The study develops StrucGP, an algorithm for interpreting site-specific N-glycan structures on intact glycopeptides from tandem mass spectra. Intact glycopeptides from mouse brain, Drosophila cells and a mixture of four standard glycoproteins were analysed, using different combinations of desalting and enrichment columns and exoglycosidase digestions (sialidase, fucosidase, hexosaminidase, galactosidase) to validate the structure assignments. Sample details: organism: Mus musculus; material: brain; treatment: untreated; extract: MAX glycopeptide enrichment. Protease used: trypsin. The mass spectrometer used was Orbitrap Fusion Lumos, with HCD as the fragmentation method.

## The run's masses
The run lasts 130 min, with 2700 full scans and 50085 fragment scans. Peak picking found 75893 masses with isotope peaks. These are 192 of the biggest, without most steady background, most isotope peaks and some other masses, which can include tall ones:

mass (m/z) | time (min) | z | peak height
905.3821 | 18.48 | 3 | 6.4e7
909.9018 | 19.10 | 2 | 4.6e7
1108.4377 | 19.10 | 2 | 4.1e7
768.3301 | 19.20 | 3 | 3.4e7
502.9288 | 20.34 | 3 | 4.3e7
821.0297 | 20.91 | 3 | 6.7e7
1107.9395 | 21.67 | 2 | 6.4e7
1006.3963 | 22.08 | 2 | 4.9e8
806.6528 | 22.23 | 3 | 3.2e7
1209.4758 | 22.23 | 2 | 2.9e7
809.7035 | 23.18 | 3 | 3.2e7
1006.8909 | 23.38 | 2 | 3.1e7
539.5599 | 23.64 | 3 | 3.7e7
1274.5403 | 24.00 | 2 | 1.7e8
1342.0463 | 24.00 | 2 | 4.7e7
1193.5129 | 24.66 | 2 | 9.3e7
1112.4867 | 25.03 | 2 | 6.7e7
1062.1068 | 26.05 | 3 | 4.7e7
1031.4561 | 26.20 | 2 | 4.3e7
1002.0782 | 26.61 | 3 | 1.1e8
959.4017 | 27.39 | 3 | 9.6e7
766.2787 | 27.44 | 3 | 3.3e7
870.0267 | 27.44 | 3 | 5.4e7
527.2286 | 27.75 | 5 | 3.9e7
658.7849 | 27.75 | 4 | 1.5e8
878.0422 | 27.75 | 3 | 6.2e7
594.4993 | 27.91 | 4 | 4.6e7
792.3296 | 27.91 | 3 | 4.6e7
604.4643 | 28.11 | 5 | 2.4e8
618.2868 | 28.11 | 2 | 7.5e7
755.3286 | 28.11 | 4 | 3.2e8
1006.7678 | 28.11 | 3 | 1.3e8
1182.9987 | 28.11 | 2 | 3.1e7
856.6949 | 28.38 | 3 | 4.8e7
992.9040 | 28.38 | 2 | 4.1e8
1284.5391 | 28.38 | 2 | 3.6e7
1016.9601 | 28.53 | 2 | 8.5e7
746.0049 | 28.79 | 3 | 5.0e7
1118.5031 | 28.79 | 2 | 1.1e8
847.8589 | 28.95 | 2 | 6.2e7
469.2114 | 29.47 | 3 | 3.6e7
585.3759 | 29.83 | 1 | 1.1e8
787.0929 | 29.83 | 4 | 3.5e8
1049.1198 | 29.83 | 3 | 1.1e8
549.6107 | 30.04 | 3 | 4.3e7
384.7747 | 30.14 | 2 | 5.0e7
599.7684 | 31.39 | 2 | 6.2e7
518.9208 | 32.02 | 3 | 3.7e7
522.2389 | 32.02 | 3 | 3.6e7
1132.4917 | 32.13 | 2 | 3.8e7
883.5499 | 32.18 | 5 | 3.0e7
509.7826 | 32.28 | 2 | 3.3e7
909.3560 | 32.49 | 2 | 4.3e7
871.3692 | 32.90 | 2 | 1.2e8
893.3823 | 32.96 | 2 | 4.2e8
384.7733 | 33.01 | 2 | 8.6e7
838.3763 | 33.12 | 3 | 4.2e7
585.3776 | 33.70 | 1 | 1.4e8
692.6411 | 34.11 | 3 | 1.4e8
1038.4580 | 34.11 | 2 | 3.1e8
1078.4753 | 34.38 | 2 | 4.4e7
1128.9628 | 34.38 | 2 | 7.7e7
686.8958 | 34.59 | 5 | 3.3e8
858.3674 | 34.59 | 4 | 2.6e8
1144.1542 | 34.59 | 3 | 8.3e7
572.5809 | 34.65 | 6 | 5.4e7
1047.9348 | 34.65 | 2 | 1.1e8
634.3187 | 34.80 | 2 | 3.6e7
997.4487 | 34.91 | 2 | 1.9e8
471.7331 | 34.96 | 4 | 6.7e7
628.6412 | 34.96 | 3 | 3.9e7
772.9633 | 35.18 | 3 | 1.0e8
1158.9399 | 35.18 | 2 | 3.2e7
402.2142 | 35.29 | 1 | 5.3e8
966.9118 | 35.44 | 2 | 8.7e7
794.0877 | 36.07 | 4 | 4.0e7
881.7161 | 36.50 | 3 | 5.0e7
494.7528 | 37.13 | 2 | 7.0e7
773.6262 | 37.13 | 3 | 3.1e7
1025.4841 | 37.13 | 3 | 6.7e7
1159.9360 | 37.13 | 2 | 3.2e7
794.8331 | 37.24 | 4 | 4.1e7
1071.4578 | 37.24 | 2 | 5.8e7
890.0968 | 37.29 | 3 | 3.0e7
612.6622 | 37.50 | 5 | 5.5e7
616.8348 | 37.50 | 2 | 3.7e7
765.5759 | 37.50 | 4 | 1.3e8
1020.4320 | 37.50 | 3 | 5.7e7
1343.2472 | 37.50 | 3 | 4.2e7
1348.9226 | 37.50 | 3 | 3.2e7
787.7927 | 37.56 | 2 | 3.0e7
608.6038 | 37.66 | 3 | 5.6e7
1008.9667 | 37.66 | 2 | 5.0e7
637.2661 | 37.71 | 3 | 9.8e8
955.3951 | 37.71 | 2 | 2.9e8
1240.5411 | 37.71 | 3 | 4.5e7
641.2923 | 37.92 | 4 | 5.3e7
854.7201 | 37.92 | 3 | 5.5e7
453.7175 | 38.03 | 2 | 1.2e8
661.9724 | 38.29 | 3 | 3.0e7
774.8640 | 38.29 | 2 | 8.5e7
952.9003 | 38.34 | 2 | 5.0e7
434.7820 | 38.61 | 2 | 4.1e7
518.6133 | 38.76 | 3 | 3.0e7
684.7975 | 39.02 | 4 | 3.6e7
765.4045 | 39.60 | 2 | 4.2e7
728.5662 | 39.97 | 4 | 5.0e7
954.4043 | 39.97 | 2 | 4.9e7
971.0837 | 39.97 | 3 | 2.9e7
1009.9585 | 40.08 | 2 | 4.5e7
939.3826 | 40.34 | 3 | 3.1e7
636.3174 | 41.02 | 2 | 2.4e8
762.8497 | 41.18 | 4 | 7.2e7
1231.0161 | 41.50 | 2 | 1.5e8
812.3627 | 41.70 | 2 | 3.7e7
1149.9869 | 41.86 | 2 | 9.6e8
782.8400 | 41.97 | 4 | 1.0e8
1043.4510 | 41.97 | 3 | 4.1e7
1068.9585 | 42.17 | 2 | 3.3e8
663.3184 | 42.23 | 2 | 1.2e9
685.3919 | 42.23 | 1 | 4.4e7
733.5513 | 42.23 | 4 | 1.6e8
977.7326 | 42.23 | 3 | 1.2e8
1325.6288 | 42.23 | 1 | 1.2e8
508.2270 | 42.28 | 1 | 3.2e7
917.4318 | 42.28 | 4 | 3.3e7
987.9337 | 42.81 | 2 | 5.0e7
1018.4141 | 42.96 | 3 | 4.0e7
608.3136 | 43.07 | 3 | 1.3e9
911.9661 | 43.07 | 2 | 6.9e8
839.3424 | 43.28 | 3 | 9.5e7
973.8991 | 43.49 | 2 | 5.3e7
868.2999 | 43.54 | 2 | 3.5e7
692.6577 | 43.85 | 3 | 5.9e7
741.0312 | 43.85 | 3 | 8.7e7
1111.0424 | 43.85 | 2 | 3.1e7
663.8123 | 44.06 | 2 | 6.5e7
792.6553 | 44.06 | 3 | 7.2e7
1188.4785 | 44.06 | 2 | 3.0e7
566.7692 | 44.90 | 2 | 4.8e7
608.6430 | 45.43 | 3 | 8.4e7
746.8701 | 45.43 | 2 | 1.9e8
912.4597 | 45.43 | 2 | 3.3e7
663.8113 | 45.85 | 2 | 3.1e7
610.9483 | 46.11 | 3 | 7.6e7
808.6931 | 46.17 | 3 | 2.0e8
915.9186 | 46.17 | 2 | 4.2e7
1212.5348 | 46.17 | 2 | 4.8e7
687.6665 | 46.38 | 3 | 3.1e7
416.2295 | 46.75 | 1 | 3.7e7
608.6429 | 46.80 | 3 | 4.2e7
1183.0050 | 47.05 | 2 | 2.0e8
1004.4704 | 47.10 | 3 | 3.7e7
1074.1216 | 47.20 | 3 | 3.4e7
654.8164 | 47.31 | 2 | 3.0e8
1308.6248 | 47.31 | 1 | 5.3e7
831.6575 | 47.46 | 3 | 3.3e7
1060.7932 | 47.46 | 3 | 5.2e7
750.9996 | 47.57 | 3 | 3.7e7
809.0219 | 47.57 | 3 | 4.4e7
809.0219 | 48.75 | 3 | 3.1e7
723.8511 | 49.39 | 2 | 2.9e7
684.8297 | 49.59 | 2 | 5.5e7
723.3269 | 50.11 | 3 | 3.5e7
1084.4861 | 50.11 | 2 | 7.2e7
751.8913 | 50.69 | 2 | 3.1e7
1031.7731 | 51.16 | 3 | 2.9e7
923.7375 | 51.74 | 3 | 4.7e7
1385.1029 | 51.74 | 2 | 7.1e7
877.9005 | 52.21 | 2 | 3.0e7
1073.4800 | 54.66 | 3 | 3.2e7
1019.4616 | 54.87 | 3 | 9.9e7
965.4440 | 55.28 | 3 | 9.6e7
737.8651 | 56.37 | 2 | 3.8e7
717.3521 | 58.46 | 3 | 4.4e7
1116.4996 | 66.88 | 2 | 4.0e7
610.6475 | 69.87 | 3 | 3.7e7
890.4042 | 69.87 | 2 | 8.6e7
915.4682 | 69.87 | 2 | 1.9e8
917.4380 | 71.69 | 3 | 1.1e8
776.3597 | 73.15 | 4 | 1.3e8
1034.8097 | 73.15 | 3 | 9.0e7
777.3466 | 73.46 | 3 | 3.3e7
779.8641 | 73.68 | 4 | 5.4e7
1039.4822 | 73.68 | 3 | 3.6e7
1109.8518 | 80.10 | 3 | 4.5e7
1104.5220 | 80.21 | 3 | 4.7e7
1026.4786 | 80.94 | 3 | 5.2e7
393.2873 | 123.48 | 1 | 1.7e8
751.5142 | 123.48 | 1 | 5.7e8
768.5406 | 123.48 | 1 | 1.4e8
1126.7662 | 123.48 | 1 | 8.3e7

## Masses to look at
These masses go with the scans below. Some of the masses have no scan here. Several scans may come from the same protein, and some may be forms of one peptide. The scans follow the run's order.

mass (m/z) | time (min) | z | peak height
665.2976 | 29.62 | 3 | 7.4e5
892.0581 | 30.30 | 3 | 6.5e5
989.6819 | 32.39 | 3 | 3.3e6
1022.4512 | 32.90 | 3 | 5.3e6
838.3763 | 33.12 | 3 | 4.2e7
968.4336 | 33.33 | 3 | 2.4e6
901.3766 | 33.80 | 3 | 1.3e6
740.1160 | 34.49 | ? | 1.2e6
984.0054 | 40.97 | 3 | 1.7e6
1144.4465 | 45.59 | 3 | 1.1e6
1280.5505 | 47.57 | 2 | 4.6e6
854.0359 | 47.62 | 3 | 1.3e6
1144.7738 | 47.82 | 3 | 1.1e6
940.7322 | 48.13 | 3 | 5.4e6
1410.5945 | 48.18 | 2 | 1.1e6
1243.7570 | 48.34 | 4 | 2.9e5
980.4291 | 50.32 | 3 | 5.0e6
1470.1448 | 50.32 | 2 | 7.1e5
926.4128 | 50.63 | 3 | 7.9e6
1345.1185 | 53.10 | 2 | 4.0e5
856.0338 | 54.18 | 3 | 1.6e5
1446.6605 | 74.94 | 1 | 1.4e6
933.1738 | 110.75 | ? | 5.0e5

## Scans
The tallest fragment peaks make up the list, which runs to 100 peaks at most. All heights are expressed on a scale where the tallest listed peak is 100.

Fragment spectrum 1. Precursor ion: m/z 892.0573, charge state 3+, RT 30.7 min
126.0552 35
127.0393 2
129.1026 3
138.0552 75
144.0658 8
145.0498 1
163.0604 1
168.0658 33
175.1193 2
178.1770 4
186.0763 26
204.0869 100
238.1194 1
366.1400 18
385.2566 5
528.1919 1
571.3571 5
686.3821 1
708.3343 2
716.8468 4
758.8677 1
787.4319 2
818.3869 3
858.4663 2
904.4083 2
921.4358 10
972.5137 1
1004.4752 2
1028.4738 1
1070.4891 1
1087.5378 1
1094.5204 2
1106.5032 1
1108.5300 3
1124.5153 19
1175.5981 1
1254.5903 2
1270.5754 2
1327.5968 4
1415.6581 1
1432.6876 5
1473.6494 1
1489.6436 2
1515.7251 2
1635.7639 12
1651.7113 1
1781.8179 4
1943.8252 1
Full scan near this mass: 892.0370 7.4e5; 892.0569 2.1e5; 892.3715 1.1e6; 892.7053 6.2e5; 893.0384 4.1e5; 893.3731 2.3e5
Assigned peaks: y1 175.1193; y3 385.2566; y5 571.3571; y6 686.3821; y7 787.4319; y8 858.4663; y9 972.5137; y10 1087.5378; HexNAc fragment oxonium 138.0552; HexNAc fragment oxonium 144.0658; HexNAc-2H2O oxonium 168.0658; HexNAc-H2O oxonium 186.0763; HexNAc oxonium 204.0869; HexHexNAc oxonium 366.1400; Hex2HexNAc oxonium 528.1919; Y0^2 716.8468; Y1^2 818.3869; Y0 1432.6876; Y1 1635.7639; Y1+Fuc 1781.8179
Peptide matches:
1. GC[Carbamidomethyl]KDN[Glycan:HexNAc3Hex3Fuc1]ATDSVPLR | probable

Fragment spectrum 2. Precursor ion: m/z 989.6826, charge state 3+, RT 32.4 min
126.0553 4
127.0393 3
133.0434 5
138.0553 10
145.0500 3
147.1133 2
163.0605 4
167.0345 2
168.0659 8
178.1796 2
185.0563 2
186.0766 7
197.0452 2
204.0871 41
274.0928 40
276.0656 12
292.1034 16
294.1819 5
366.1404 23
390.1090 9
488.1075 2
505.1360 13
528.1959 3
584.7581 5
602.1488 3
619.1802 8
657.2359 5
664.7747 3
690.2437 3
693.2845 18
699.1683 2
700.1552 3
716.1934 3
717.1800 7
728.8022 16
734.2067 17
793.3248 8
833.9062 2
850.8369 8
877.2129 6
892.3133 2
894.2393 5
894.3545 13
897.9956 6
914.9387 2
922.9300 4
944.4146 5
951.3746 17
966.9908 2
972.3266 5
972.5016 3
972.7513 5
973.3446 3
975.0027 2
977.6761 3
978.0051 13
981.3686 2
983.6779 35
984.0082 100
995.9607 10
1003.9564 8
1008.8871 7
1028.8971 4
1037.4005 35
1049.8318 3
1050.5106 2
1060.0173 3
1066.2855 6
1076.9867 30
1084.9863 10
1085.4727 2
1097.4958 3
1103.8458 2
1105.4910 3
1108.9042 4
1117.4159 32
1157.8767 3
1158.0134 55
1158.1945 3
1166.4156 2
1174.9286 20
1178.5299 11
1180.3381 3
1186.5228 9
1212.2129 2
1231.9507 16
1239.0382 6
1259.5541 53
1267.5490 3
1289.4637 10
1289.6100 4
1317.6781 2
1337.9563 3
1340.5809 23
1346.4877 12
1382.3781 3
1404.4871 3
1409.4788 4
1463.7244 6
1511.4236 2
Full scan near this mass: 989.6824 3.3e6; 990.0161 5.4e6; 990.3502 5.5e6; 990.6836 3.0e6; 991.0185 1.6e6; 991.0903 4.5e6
Assigned peaks: y1 147.1133; y2 294.1819; y8 944.4146; y10^2 584.7581; y11^2 664.7747; y12^2 693.2845; y13^2 728.8022; y14^2 793.3248; y15^2 850.8369; y16^2 894.3545; y17^2 951.3746; y18^2 1008.8871; y19^2 1037.4005; y20^2 1117.4159; y21^2 1174.9286; y22^2 1231.9507; y23^2 1289.4637; y24^2 1346.4877; y24^3 897.9956; b2 276.0656; b3 390.1090; b4 505.1360; b5 619.1802; b6 734.2067; b7 894.2393; b9 1066.2855; b10 1180.3381; b12 1382.3781; b13 1511.4236; y20-NH3^2 1108.9042; y21-NH3^2 1166.4156; b4-NH3 488.1075; b5-NH3 602.1488; b6-H2O 716.1934; b6-NH3 717.1800; b7-NH3 877.2129; a1 133.0434; precursor-H2O^3 983.6779; precursor-NH3^3 984.0082
Peptide matches:
1. C[Carbamidomethyl]DNDNDC[Carbamidomethyl]GDNSDEAGC[Carbamidomethyl]SHSC[Carbamidomethyl]SSTQFK | secure

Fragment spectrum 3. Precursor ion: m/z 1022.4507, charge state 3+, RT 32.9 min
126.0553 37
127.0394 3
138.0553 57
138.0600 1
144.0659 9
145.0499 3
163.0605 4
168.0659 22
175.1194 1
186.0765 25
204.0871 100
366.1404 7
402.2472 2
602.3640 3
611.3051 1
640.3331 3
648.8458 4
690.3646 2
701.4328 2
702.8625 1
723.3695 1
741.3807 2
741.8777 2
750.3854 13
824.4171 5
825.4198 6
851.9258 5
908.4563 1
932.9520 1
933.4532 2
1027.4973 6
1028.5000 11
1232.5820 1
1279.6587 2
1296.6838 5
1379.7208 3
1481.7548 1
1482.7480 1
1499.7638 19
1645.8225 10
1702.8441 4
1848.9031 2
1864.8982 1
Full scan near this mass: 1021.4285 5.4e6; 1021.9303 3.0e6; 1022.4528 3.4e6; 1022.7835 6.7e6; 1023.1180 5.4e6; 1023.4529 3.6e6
Assigned peaks: y1 175.1194; y3 402.2472; y5 602.3640; y6 701.4328; HexNAc fragment oxonium 138.0553; HexNAc fragment oxonium 144.0659; HexNAc-2H2O oxonium 168.0659; HexNAc-H2O oxonium 186.0765; HexNAc oxonium 204.0871; HexHexNAc oxonium 366.1404; Y0^2 648.8458; Y1^2 750.3854; Y2^2 851.9258; Y3^2 932.9520; Y0 1296.6838; Y1 1499.7638; Y1+Fuc 1645.8225; Y2 1702.8441; Y2+Fuc 1848.9031; Y3 1864.8982; Y3^2 iso1 933.4532
Peptide matches:
1. WTGHN[Glycan:HexNAc4Hex5Fuc1]VTVVQR | probable

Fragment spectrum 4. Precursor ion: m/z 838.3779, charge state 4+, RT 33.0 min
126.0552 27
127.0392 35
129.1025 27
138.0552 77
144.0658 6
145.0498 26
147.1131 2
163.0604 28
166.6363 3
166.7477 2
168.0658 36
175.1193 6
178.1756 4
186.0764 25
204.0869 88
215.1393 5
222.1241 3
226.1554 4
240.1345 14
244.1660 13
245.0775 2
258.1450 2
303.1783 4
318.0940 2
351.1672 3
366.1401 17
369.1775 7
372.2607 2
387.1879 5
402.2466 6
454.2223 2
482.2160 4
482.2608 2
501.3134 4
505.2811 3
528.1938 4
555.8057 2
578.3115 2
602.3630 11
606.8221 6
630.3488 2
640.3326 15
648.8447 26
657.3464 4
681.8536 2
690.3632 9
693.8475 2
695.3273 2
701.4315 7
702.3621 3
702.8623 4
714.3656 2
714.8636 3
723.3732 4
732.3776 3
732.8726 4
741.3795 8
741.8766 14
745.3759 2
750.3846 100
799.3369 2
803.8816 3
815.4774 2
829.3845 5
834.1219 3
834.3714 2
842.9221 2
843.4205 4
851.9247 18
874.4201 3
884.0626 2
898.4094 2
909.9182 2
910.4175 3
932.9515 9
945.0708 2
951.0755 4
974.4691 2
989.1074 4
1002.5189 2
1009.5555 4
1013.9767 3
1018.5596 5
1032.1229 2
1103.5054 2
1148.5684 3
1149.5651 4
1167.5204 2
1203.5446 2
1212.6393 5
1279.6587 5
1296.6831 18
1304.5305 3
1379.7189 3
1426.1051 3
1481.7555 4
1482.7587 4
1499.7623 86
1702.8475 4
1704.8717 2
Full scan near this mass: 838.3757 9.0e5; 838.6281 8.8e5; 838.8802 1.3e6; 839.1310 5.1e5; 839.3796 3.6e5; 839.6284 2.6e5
Assigned peaks: y1 175.1193; y2 303.1783; y3 402.2466; y4 501.3134; y5 602.3630; y6 701.4315; y7 815.4774; y9 1009.5555; y9^2 505.2811; y10^2 555.8057; b4 482.2160; b6 695.3273; a4 454.2223; HexNAc fragment oxonium 138.0552; HexNAc fragment oxonium 144.0658; HexNAc-2H2O oxonium 168.0658; HexNAc-H2O oxonium 186.0764; HexNAc oxonium 204.0869; HexHexNAc oxonium 366.1401; Hex2HexNAc oxonium 528.1938; Y0^2 648.8447; Y1^2 750.3846; Y2^2 851.9247; Y3^2 932.9515; Y4^2 1013.9767; Y0 1296.6831; Y1 1499.7623; Y2 1702.8475
Peptide matches:
1. WTGHNVTVVQR with an N-glycan of about 2054 Da, composition not settled | probable

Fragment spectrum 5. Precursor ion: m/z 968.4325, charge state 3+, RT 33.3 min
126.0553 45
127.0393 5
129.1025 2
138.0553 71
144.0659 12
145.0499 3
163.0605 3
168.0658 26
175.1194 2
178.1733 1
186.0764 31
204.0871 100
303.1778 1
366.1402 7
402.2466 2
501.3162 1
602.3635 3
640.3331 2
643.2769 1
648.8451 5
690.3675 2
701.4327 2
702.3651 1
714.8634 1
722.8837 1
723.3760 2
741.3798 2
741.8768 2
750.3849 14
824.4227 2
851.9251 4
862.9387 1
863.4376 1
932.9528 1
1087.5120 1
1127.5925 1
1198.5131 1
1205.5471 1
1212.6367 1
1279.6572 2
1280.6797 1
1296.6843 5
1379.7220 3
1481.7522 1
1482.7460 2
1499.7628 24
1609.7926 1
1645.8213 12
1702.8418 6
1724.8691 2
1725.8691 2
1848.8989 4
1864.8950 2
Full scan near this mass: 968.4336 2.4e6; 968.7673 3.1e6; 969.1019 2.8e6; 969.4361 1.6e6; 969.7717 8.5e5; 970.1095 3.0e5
Assigned peaks: y1 175.1194; y2 303.1778; y3 402.2466; y4 501.3162; y5 602.3635; y6 701.4327; HexNAc fragment oxonium 138.0553; HexNAc fragment oxonium 144.0659; HexNAc-2H2O oxonium 168.0658; HexNAc-H2O oxonium 186.0764; HexNAc oxonium 204.0871; HexHexNAc oxonium 366.1402; Y0^2 648.8451; Y1^2 750.3849; Y2^2 851.9251; Y3^2 932.9528; Y0 1296.6843; Y1 1499.7628; Y1+Fuc 1645.8213; Y2 1702.8418; Y2+Fuc 1848.8989; Y3 1864.8950
Peptide matches:
1. WTGHN[Glycan:HexNAc4Hex4Fuc1]VTVVQR | probable

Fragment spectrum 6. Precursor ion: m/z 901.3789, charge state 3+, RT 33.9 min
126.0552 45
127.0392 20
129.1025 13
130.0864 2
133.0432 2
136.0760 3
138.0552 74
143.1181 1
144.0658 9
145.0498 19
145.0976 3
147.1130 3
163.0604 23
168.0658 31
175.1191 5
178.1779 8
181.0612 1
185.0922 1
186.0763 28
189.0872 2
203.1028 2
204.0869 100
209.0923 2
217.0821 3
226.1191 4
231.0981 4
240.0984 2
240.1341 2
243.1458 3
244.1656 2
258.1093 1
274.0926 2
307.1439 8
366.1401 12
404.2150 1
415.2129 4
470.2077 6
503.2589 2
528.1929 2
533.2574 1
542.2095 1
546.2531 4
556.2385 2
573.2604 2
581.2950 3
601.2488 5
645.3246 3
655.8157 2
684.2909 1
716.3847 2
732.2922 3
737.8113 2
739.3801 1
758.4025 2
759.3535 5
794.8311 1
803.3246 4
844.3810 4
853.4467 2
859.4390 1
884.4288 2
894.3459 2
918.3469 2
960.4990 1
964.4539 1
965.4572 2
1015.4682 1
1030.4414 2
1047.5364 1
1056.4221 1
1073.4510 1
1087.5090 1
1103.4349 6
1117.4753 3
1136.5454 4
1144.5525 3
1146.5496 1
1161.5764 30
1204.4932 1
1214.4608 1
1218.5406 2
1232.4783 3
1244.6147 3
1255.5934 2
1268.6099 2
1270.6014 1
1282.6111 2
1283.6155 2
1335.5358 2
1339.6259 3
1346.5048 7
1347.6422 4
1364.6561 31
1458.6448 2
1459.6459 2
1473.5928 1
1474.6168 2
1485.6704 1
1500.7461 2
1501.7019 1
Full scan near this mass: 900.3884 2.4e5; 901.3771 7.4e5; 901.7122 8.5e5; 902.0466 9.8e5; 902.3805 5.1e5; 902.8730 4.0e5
Assigned peaks: y1 147.1130; y3 415.2129; y4 546.2531; y5 645.3246; y6 758.4025; y8 960.4990; y9 1047.5364; b8 884.4288; b9 1015.4682; y1-H2O 129.1025; y1-NH3 130.0864; HexNAc fragment oxonium 138.0552; HexNAc fragment oxonium 144.0658; HexNAc-2H2O oxonium 168.0658; HexNAc-H2O oxonium 186.0763; HexNAc oxonium 204.0869; HexHexNAc oxonium 366.1401; Hex2HexNAc oxonium 528.1929; Y0^2 581.2950; Y0 1161.5764; Y1 1364.6561; TT-H2O internal 185.0922; ST internal 189.0872; TT internal 203.1028
Peptide matches:
1. N[Glycan:HexNAc2Hex7]STTLVMHMK | probable

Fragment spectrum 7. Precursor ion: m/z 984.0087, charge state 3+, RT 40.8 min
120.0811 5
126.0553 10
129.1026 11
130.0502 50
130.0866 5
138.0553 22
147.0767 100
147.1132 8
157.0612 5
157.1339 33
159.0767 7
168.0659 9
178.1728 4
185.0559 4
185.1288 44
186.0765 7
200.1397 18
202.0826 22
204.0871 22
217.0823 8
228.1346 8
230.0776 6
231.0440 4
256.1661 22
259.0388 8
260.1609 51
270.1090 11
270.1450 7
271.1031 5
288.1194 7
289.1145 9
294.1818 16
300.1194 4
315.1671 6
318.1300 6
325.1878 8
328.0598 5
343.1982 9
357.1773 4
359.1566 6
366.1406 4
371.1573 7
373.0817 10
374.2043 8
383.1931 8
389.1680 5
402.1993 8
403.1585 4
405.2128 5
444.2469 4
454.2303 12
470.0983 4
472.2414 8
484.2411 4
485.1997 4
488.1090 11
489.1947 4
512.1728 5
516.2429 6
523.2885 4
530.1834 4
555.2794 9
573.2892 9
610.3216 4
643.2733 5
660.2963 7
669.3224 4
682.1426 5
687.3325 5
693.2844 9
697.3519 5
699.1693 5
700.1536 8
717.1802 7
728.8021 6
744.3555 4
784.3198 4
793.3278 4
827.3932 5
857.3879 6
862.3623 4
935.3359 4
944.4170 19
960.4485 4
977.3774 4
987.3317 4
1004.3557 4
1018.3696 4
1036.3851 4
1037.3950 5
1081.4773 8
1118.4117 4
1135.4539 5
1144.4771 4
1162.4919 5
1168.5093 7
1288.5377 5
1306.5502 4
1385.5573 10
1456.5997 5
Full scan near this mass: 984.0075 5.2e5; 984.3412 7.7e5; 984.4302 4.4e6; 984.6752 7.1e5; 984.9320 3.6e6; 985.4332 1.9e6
Relative to scan 2, this peptide measures about 17.02 Da lighter. The peaks in common include scan 2's y1, y2, y8, y12^2, y13^2, y14^2 and y19^2. Shifted by that mass: that scan's b2 to 259.0388, b3 to 373.0817, b4 to 488.1090, b6 to 717.1802.
Assigned peaks: y1 147.1132; y2 294.1818; y4 523.2885; y5 610.3216; y6 697.3519; y7 857.3879; y8 944.4170; y9 1081.4773; y10 1168.5093; y12 1385.5573; y12^2 693.2844; y13 1456.5997; y13^2 728.8021; y14^2 793.3278; y19^2 1037.3950; b2 259.0388; b3 373.0817; b4 488.1090; b6 717.1802; y1-H2O 129.1026; y1-NH3 130.0866; y3-NH3 405.2128; y14-H2O^2 784.3198; b4-H2O 470.0983; b6-H2O 699.1693; b6-NH3 700.1536; a2 231.0440; imm(F) 120.0811
Peptide matches:
1. C[Pyro-carbamidomethyl]DNDNDC[Carbamidomethyl]GDNSDEAGC[Carbamidomethyl]SHSC[Carbamidomethyl]SSTQFK | favoured

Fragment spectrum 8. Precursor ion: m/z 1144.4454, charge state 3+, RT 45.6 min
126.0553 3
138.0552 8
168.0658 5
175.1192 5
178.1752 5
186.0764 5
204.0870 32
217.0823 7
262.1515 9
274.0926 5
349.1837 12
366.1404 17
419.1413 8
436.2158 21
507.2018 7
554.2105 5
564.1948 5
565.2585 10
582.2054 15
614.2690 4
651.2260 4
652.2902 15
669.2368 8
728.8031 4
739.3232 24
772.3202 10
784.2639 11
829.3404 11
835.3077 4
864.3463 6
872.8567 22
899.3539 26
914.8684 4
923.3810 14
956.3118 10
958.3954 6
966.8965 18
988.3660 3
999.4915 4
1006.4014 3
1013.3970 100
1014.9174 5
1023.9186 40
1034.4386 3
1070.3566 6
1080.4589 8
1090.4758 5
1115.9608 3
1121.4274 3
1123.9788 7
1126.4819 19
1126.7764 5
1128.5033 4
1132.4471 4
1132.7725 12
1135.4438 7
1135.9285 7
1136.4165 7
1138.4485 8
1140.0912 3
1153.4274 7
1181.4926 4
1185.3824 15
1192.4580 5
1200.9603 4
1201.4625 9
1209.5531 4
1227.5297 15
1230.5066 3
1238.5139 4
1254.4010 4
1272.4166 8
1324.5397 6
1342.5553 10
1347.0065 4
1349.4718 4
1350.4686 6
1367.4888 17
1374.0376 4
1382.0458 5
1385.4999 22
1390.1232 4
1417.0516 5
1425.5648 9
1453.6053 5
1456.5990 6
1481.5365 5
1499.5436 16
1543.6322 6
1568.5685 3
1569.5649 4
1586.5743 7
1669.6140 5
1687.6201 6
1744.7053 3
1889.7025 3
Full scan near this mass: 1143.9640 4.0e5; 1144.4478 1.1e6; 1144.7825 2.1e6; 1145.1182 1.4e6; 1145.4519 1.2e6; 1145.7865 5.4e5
Assigned peaks: y1 175.1192; y2 262.1515; y3 349.1837; y4 436.2158; y5 565.2585; y6 652.2902; y7 739.3232; y8 899.3539; y9 1013.3970; y9^2 507.2018; y10 1126.4819; y11 1227.5297; y11^2 614.2690; y12 1342.5553; y13 1456.5990; y13^2 728.8031; y14 1543.6322; y14^2 772.3202; y15^2 829.3404; y16 1744.7053; y16^2 872.8567; y17^2 923.3810; y18^2 966.8965; y19^2 1023.9186; y20^2 1080.4589; y21^2 1123.9788; y22^2 1181.4926; y23^2 1238.5139; y25^2 1324.5397; y26^2 1382.0458; y27^2 1425.5648; b2 217.0823; b4 419.1413; b5 582.2054; b6 669.2368; b7 784.2639; b9 956.3118; b10 1070.3566; b11 1185.3824; b12 1272.4166; b13 1385.4999; b14 1499.5436; b15 1586.5743; b16 1687.6201; y16-NH3^2 864.3463; y17-NH3^2 914.8684; y19-H2O^2 1014.9174; y27-NH3^2 1417.0516; b5-H2O 564.1948; b6-H2O 651.2260; b12-H2O 1254.4010; b13-H2O 1367.4888; b14-H2O 1481.5365; b15-H2O 1568.5685; b16-H2O 1669.6140; a5 554.2105; precursor-H2O^3 1138.4485; b15-H2O iso1 1569.5649
Peptide matches:
1. SESDYSDGDNDSINSTSNSNDTINC[Carbamidomethyl]SSESSSR | uncertain
2. SESDYSDGDNDSLNSTSNSNDTINC[Carbamidomethyl]SSESSSR | uncertain
Mass alone cannot separate the I and L versions.

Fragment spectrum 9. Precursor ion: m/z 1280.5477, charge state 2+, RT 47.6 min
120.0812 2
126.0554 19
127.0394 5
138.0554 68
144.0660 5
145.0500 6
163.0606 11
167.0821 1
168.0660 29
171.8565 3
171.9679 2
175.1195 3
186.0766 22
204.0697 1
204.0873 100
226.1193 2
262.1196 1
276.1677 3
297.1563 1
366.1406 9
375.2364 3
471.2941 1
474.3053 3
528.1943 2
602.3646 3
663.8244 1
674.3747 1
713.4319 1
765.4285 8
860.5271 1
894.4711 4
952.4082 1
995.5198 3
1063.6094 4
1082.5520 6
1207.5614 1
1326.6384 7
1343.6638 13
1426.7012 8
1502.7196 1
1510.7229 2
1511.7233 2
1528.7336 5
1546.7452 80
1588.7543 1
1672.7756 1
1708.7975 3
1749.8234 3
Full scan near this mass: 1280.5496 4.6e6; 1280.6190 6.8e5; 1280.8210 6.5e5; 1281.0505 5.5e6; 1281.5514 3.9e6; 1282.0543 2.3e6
Assigned peaks: y1 175.1195; y2 276.1677; y3 375.2364; y4 474.3053; y5 602.3646; y6 765.4285; y7 894.4711; y8 995.5198; y9 1082.5520; b2 262.1196; b8-NH3 952.4082; HexNAc fragment oxonium 138.0554; HexNAc fragment oxonium 144.0660; HexNAc-2H2O oxonium 168.0660; HexNAc-H2O oxonium 186.0766; HexNAc oxonium 204.0873; HexHexNAc oxonium 366.1406; Hex2HexNAc oxonium 528.1943; Y0 1343.6638; Y1 1546.7452; Y2 1749.8234; imm(F) 120.0812
Peptide matches:
1. FN[Glycan:HexNAc2Hex5]STEYQVVTR | probable

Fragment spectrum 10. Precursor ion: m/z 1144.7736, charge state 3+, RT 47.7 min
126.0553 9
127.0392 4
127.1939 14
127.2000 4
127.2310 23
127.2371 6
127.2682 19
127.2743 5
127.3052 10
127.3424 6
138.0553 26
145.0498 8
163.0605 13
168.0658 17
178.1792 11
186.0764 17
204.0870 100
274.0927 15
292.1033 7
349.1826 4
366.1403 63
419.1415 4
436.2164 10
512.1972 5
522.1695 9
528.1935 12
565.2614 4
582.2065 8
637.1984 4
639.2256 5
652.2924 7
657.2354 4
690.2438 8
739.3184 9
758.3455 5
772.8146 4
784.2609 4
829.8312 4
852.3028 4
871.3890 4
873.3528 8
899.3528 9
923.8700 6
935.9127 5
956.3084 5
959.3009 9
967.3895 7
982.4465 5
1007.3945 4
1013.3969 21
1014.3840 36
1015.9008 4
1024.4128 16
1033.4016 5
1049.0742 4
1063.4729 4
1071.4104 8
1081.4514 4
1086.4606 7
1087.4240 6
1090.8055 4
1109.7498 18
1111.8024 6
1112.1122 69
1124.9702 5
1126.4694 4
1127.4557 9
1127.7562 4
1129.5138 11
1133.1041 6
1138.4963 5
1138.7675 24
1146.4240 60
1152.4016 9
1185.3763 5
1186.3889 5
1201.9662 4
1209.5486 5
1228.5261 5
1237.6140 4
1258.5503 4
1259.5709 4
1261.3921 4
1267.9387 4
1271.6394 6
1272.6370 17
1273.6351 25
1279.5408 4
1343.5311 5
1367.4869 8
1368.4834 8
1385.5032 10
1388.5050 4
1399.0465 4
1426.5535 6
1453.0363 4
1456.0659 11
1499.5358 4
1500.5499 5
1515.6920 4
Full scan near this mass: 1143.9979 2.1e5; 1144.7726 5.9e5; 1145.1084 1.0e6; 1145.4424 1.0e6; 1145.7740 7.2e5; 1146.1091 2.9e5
Assigned peaks: y3 349.1826; y4 436.2164; y5 565.2614; y6 652.2924; y7 739.3184; y8 899.3528; y9 1014.3840; y10 1127.4557; y11 1228.5261; y12 1343.5311; y14^2 772.8146; y15^2 829.8312; y16^2 873.3528; y17^2 923.8700; y18^2 967.3895; y19^2 1024.4128; b4 419.1415; b5 582.2065; b7 784.2609; b9 956.3084; b11 1185.3763; b13 1385.5032; b14 1499.5358; y19-NH3^2 1015.9008; b13-H2O 1367.4869; b13-NH3 1368.4834; precursor-H2O^3 1138.7675; b11 iso1 1186.3889; b14 iso1 1500.5499
Peptide matches:
1. SESDYSDGDNDSINSTSNSNDTIN[Deamidated]C[Carbamidomethyl]SSESSSR | uncertain
2. SESDYSDGDNDSLNSTSNSNDTIN[Deamidated]C[Carbamidomethyl]SSESSSR | uncertain
Mass alone cannot separate the I and L versions.

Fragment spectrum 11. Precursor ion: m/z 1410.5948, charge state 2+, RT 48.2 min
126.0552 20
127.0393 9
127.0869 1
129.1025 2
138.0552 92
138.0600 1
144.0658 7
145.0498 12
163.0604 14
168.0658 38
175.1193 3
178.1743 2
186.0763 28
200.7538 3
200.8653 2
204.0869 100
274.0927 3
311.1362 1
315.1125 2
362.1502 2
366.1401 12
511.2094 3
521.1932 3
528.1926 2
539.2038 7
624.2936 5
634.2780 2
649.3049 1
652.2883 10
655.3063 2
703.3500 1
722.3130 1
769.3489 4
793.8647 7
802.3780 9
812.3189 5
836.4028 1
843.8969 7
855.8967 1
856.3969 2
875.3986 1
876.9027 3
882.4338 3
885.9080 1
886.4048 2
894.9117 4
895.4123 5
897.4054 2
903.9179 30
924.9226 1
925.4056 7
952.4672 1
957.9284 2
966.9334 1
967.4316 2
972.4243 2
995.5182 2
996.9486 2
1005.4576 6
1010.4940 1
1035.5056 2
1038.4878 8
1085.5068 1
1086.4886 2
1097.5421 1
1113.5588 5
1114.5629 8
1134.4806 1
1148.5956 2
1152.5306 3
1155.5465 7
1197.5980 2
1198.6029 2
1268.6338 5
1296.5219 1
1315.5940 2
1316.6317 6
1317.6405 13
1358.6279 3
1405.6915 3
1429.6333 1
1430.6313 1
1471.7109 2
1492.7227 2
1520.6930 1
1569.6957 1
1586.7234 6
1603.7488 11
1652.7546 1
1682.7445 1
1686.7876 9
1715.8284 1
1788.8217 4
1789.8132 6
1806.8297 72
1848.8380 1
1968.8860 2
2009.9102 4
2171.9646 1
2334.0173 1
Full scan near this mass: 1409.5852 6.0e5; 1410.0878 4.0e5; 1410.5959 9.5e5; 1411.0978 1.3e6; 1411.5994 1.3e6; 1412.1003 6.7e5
Assigned peaks: y1 175.1193; y7 952.4672; b3 315.1125; b5 539.2038; b6 652.2883; b7 812.3189; b8 925.4056; b9 1038.4878; b10 1152.5306; b11 1315.5940; b12 1429.6333; b5-H2O 521.1932; b6-H2O 634.2780; a2 127.0869; a5 511.2094; a6 624.2936; a8 897.4054; a9 1010.4940; HexNAc fragment oxonium 138.0552; HexNAc fragment oxonium 144.0658; HexNAc-2H2O oxonium 168.0658; HexNAc-H2O oxonium 186.0763; HexNAc oxonium 204.0869; HexHexNAc oxonium 366.1401; Hex2HexNAc oxonium 528.1926; Y0^2 802.3780; Y1^2 903.9179; Y2^2 1005.4576; Y3^2 1086.4886; Y0 1603.7488; Y1 1806.8297; Y2 2009.9102; Y3 2171.9646; Y4 2334.0173; b12 iso1 1430.6313
Peptide matches:
1. GPC[Carbamidomethyl]SHLC[Carbamidomethyl]LINYN[Glycan:HexNAc2Hex5]R | probable

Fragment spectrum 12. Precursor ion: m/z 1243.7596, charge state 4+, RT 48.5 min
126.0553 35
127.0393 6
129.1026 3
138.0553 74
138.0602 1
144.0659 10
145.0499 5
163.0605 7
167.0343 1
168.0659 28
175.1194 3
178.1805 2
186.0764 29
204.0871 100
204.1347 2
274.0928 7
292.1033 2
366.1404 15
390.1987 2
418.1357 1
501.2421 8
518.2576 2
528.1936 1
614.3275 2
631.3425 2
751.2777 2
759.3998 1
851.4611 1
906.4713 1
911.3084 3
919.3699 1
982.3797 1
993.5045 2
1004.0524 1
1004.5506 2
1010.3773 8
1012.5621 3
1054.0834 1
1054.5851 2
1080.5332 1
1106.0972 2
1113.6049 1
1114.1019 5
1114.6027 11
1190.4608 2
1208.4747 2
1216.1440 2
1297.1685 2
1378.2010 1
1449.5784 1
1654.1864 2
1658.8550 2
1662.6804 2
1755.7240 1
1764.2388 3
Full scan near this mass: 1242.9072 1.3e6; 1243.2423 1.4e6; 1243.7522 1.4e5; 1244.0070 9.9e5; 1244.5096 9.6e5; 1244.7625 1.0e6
Assigned peaks: y2 204.1347; y4 390.1987; y5 518.2576; y6 631.3425; y7 759.3998; y8 906.4713; y9 993.5045; y10 1080.5332; b6 751.2777; b7 911.3084; b8 1010.3773; b10 1208.4747; b13 1449.5784; y1-H2O 129.1026; b10-H2O 1190.4608; a8 982.3797; HexNAc fragment oxonium 138.0553; HexNAc fragment oxonium 144.0659; HexNAc-2H2O oxonium 168.0659; HexNAc-H2O oxonium 186.0764; HexNAc oxonium 204.0871; HexHexNAc oxonium 366.1404; Hex2HexNAc oxonium 528.1936; Y0^2 1662.6804; Y1^2 1764.2388
Peptide matches:
1. MGC[Carbamidomethyl]QHHC[Carbamidomethyl]VPTPSGPTC[Carbamidomethyl]YC[Carbamidomethyl]NSSFQLQADGK with an N-glycan of about 1648 Da, composition not settled | probable

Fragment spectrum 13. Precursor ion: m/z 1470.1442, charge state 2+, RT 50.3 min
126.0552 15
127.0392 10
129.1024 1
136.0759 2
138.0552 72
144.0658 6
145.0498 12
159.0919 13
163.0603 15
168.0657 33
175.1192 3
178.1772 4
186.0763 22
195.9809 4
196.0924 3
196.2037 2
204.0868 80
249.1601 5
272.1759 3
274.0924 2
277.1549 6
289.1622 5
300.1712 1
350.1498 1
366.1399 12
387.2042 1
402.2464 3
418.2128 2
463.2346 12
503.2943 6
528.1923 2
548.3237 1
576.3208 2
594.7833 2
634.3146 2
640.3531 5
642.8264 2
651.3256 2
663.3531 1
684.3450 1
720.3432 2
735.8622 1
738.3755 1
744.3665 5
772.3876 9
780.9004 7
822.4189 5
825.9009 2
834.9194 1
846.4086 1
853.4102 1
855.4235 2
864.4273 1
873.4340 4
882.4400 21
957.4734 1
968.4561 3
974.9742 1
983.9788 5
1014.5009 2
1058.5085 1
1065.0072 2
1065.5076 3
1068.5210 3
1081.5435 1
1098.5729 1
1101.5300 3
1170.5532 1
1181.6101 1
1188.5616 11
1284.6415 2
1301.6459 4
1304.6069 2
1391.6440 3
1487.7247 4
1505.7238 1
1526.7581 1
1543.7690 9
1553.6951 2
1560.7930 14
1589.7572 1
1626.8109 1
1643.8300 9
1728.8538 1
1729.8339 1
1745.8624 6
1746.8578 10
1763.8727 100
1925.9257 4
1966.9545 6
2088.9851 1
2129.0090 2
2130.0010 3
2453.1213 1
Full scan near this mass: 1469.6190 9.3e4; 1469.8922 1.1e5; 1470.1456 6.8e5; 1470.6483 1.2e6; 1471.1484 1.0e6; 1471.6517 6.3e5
Assigned peaks: y1 175.1192; y2 289.1622; y3 402.2464; y4 503.2943; y5 640.3531; y10 1098.5729; y11 1284.6415; y11^2 642.8264; b2 277.1549; b3 463.2346; b4 576.3208; b5 663.3531; b9 1058.5085; y9-NH3 968.4561; y10-NH3 1081.5435; y11-NH3^2 634.3146; a2 249.1601; a4 548.3237; HexNAc fragment oxonium 138.0552; HexNAc fragment oxonium 144.0658; HexNAc-2H2O oxonium 168.0657; HexNAc-H2O oxonium 186.0763; HexNAc oxonium 204.0868; HexHexNAc oxonium 366.1399; Hex2HexNAc oxonium 528.1923; Y0^2 780.9004; Y1^2 882.4400; Y2^2 983.9788; Y3^2 1065.0072; Y0 1560.7930; Y1 1763.8727; Y2 1966.9545; Y3 2129.0090; Y5 2453.1213; WI-CO internal 272.1759; WI internal 300.1712; YW internal 350.1498; WIS internal 387.2042; imm(Y) 136.0759; imm(W) 159.0919; Y3^2 iso1 1065.5076; Y3 iso1 2130.0010
Peptide matches:
1. LYWISSGN[Glycan:HexNAc2Hex6]HTINR | probable

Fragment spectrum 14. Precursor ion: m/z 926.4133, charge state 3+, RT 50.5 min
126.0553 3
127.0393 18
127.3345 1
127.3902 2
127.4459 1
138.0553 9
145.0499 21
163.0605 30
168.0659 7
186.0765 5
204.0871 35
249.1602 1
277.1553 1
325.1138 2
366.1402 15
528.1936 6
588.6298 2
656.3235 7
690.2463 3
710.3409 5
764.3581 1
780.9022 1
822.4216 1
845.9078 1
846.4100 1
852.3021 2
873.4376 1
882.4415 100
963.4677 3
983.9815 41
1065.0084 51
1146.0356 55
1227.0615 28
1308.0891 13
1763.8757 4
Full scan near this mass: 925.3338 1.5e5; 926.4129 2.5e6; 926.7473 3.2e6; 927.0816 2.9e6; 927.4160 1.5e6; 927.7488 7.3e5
Assigned peaks: no assignments
Peptide matches: unassigned

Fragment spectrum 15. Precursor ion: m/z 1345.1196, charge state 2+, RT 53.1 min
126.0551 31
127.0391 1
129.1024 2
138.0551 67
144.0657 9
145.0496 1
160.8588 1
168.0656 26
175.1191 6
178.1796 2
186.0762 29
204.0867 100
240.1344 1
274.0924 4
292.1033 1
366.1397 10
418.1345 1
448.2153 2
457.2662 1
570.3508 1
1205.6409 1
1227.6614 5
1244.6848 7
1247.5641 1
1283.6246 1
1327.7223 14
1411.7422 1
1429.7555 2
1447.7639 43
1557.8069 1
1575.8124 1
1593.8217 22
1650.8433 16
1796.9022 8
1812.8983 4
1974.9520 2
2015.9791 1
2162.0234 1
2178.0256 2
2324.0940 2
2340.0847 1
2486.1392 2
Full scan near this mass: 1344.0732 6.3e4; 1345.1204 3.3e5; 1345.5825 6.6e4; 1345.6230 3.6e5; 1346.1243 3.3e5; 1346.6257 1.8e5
Assigned peaks: y1 175.1191; y4 448.2153; b4 457.2662; b5 570.3508; HexNAc fragment oxonium 138.0551; HexNAc fragment oxonium 144.0657; HexNAc-2H2O oxonium 168.0656; HexNAc-H2O oxonium 186.0762; HexNAc oxonium 204.0867; HexHexNAc oxonium 366.1397; Y0 1244.6848; Y1 1447.7639; Y1+Fuc 1593.8217; Y2 1650.8433; Y2+Fuc 1796.9022; Y3 1812.8983; Y4 1974.9520
Peptide matches:
1. IETILLNGTDR, glycosylated (about 1445 Da of glycan, composition uncertain) | probable

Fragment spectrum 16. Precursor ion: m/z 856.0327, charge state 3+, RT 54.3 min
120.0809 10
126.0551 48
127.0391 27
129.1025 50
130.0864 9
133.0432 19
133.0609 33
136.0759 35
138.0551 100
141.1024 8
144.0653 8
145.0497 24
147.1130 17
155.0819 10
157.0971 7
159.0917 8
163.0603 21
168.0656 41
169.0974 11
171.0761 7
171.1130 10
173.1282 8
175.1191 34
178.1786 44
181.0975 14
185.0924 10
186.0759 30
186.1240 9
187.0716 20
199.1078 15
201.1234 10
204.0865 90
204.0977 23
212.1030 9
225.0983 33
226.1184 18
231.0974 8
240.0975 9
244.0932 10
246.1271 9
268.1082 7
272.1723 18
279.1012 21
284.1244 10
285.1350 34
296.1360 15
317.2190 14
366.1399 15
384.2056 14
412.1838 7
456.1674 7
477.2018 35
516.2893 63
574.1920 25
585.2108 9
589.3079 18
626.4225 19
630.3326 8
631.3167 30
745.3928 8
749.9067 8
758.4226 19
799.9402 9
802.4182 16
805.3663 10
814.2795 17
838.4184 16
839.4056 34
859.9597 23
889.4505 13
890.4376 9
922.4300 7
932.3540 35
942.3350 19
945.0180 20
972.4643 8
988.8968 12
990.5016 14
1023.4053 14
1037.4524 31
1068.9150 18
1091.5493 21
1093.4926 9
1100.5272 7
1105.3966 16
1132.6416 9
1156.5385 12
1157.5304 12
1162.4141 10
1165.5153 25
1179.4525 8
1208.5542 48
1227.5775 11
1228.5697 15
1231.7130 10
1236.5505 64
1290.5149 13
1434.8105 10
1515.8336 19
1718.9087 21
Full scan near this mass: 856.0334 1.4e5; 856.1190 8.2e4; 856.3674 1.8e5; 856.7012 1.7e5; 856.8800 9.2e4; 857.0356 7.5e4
Assigned peaks: y1 133.0609; y2 204.0977; b2 225.0983; b3 296.1360; b4 456.1674; b5 585.2108; b7 814.2795; b8 942.3350; b9 1105.3966; b10 1162.4141; b11 1290.5149; b17^2 932.3540; b18^2 988.8968; b19^2 1068.9150; y2-NH3 187.0716; imm(C(cam)) 133.0432; imm(Y) 136.0759
Peptide matches:
1. SHAC[Carbamidomethyl]ENDQYGKPGGC[Carbamidomethyl]SDIC[Carbamidomethyl]LLAN | secure

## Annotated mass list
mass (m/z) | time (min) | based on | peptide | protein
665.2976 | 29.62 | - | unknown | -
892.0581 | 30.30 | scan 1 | GC[Carbamidomethyl]KDN[Glycan:HexNAc3Hex3Fuc1]ATDSVPLR | Lrp1
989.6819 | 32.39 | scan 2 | C[Carbamidomethyl]DNDNDC[Carbamidomethyl]GDNSDEAGC[Carbamidomethyl]SHSC[Carbamidomethyl]SSTQFK | Lrp1
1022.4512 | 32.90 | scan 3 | WTGHN[Glycan:HexNAc4Hex5Fuc1]VTVVQR | Lrp1
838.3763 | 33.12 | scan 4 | WTGHNVTVVQR with an N-glycan of about 2054 Da, composition not settled | Lrp1
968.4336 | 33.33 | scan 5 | WTGHN[Glycan:HexNAc4Hex4Fuc1]VTVVQR | Lrp1
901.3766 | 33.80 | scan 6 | N[Glycan:HexNAc2Hex7]STTLVMHMK | Lrp1
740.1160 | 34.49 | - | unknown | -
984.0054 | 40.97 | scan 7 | C[Pyro-carbamidomethyl]DNDNDC[Carbamidomethyl]GDNSDEAGC[Carbamidomethyl]SHSC[Carbamidomethyl]SSTQFK (uncertain) | Lrp1, if the peptide is right
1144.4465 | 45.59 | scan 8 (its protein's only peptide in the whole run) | SESDYSDGDNDSINSTSNSNDTINC[Carbamidomethyl]SSESSSR (I or L uncertain) | Iqsec1 (rests on one peptide)
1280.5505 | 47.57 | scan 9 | FN[Glycan:HexNAc2Hex5]STEYQVVTR | Lrp1
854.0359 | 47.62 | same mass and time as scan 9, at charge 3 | FN[Glycan:HexNAc2Hex5]STEYQVVTR | Lrp1
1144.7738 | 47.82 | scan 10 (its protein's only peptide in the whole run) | SESDYSDGDNDSINSTSNSNDTIN[Deamidated]C[Carbamidomethyl]SSESSSR (I or L uncertain) | Iqsec1 (rests on one peptide)
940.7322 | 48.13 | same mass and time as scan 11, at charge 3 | GPC[Carbamidomethyl]SHLC[Carbamidomethyl]LINYN[Glycan:HexNAc2Hex5]R | Lrp1
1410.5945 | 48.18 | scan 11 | GPC[Carbamidomethyl]SHLC[Carbamidomethyl]LINYN[Glycan:HexNAc2Hex5]R | Lrp1
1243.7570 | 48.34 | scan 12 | MGC[Carbamidomethyl]QHHC[Carbamidomethyl]VPTPSGPTC[Carbamidomethyl]YC[Carbamidomethyl]NSSFQLQADGK carrying about 1648 Da of N-glycan of unsettled composition | Lrp1
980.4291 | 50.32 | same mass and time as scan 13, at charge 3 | LYWISSGN[Glycan:HexNAc2Hex6]HTINR | Lrp1
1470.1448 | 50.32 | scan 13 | LYWISSGN[Glycan:HexNAc2Hex6]HTINR | Lrp1
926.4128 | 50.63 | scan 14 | unknown | -
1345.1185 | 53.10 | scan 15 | IETILLNGTDR carrying about 1445 Da of N-glycan of unsettled composition | Lrp1
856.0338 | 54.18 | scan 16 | SHAC[Carbamidomethyl]ENDQYGKPGGC[Carbamidomethyl]SDIC[Carbamidomethyl]LLAN | Lrp1
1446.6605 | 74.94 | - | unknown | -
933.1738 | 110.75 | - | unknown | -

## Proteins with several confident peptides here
- Scans 1, 2, 3, 4, 5, 6, 9, 11, 12, 13, 15 and 16: 10 peptides of Prolow-density lipoprotein receptor-related protein 1 (Lrp1, Q91ZX7). These scans cover residues 119-147, 446-456, 476-498, 724-734, 997-1022, 1508-1518, 1548-1560, 1757-1769, 1826-1835 and 2124-2136 of its 4545 residues. Scan 7 may belong here too.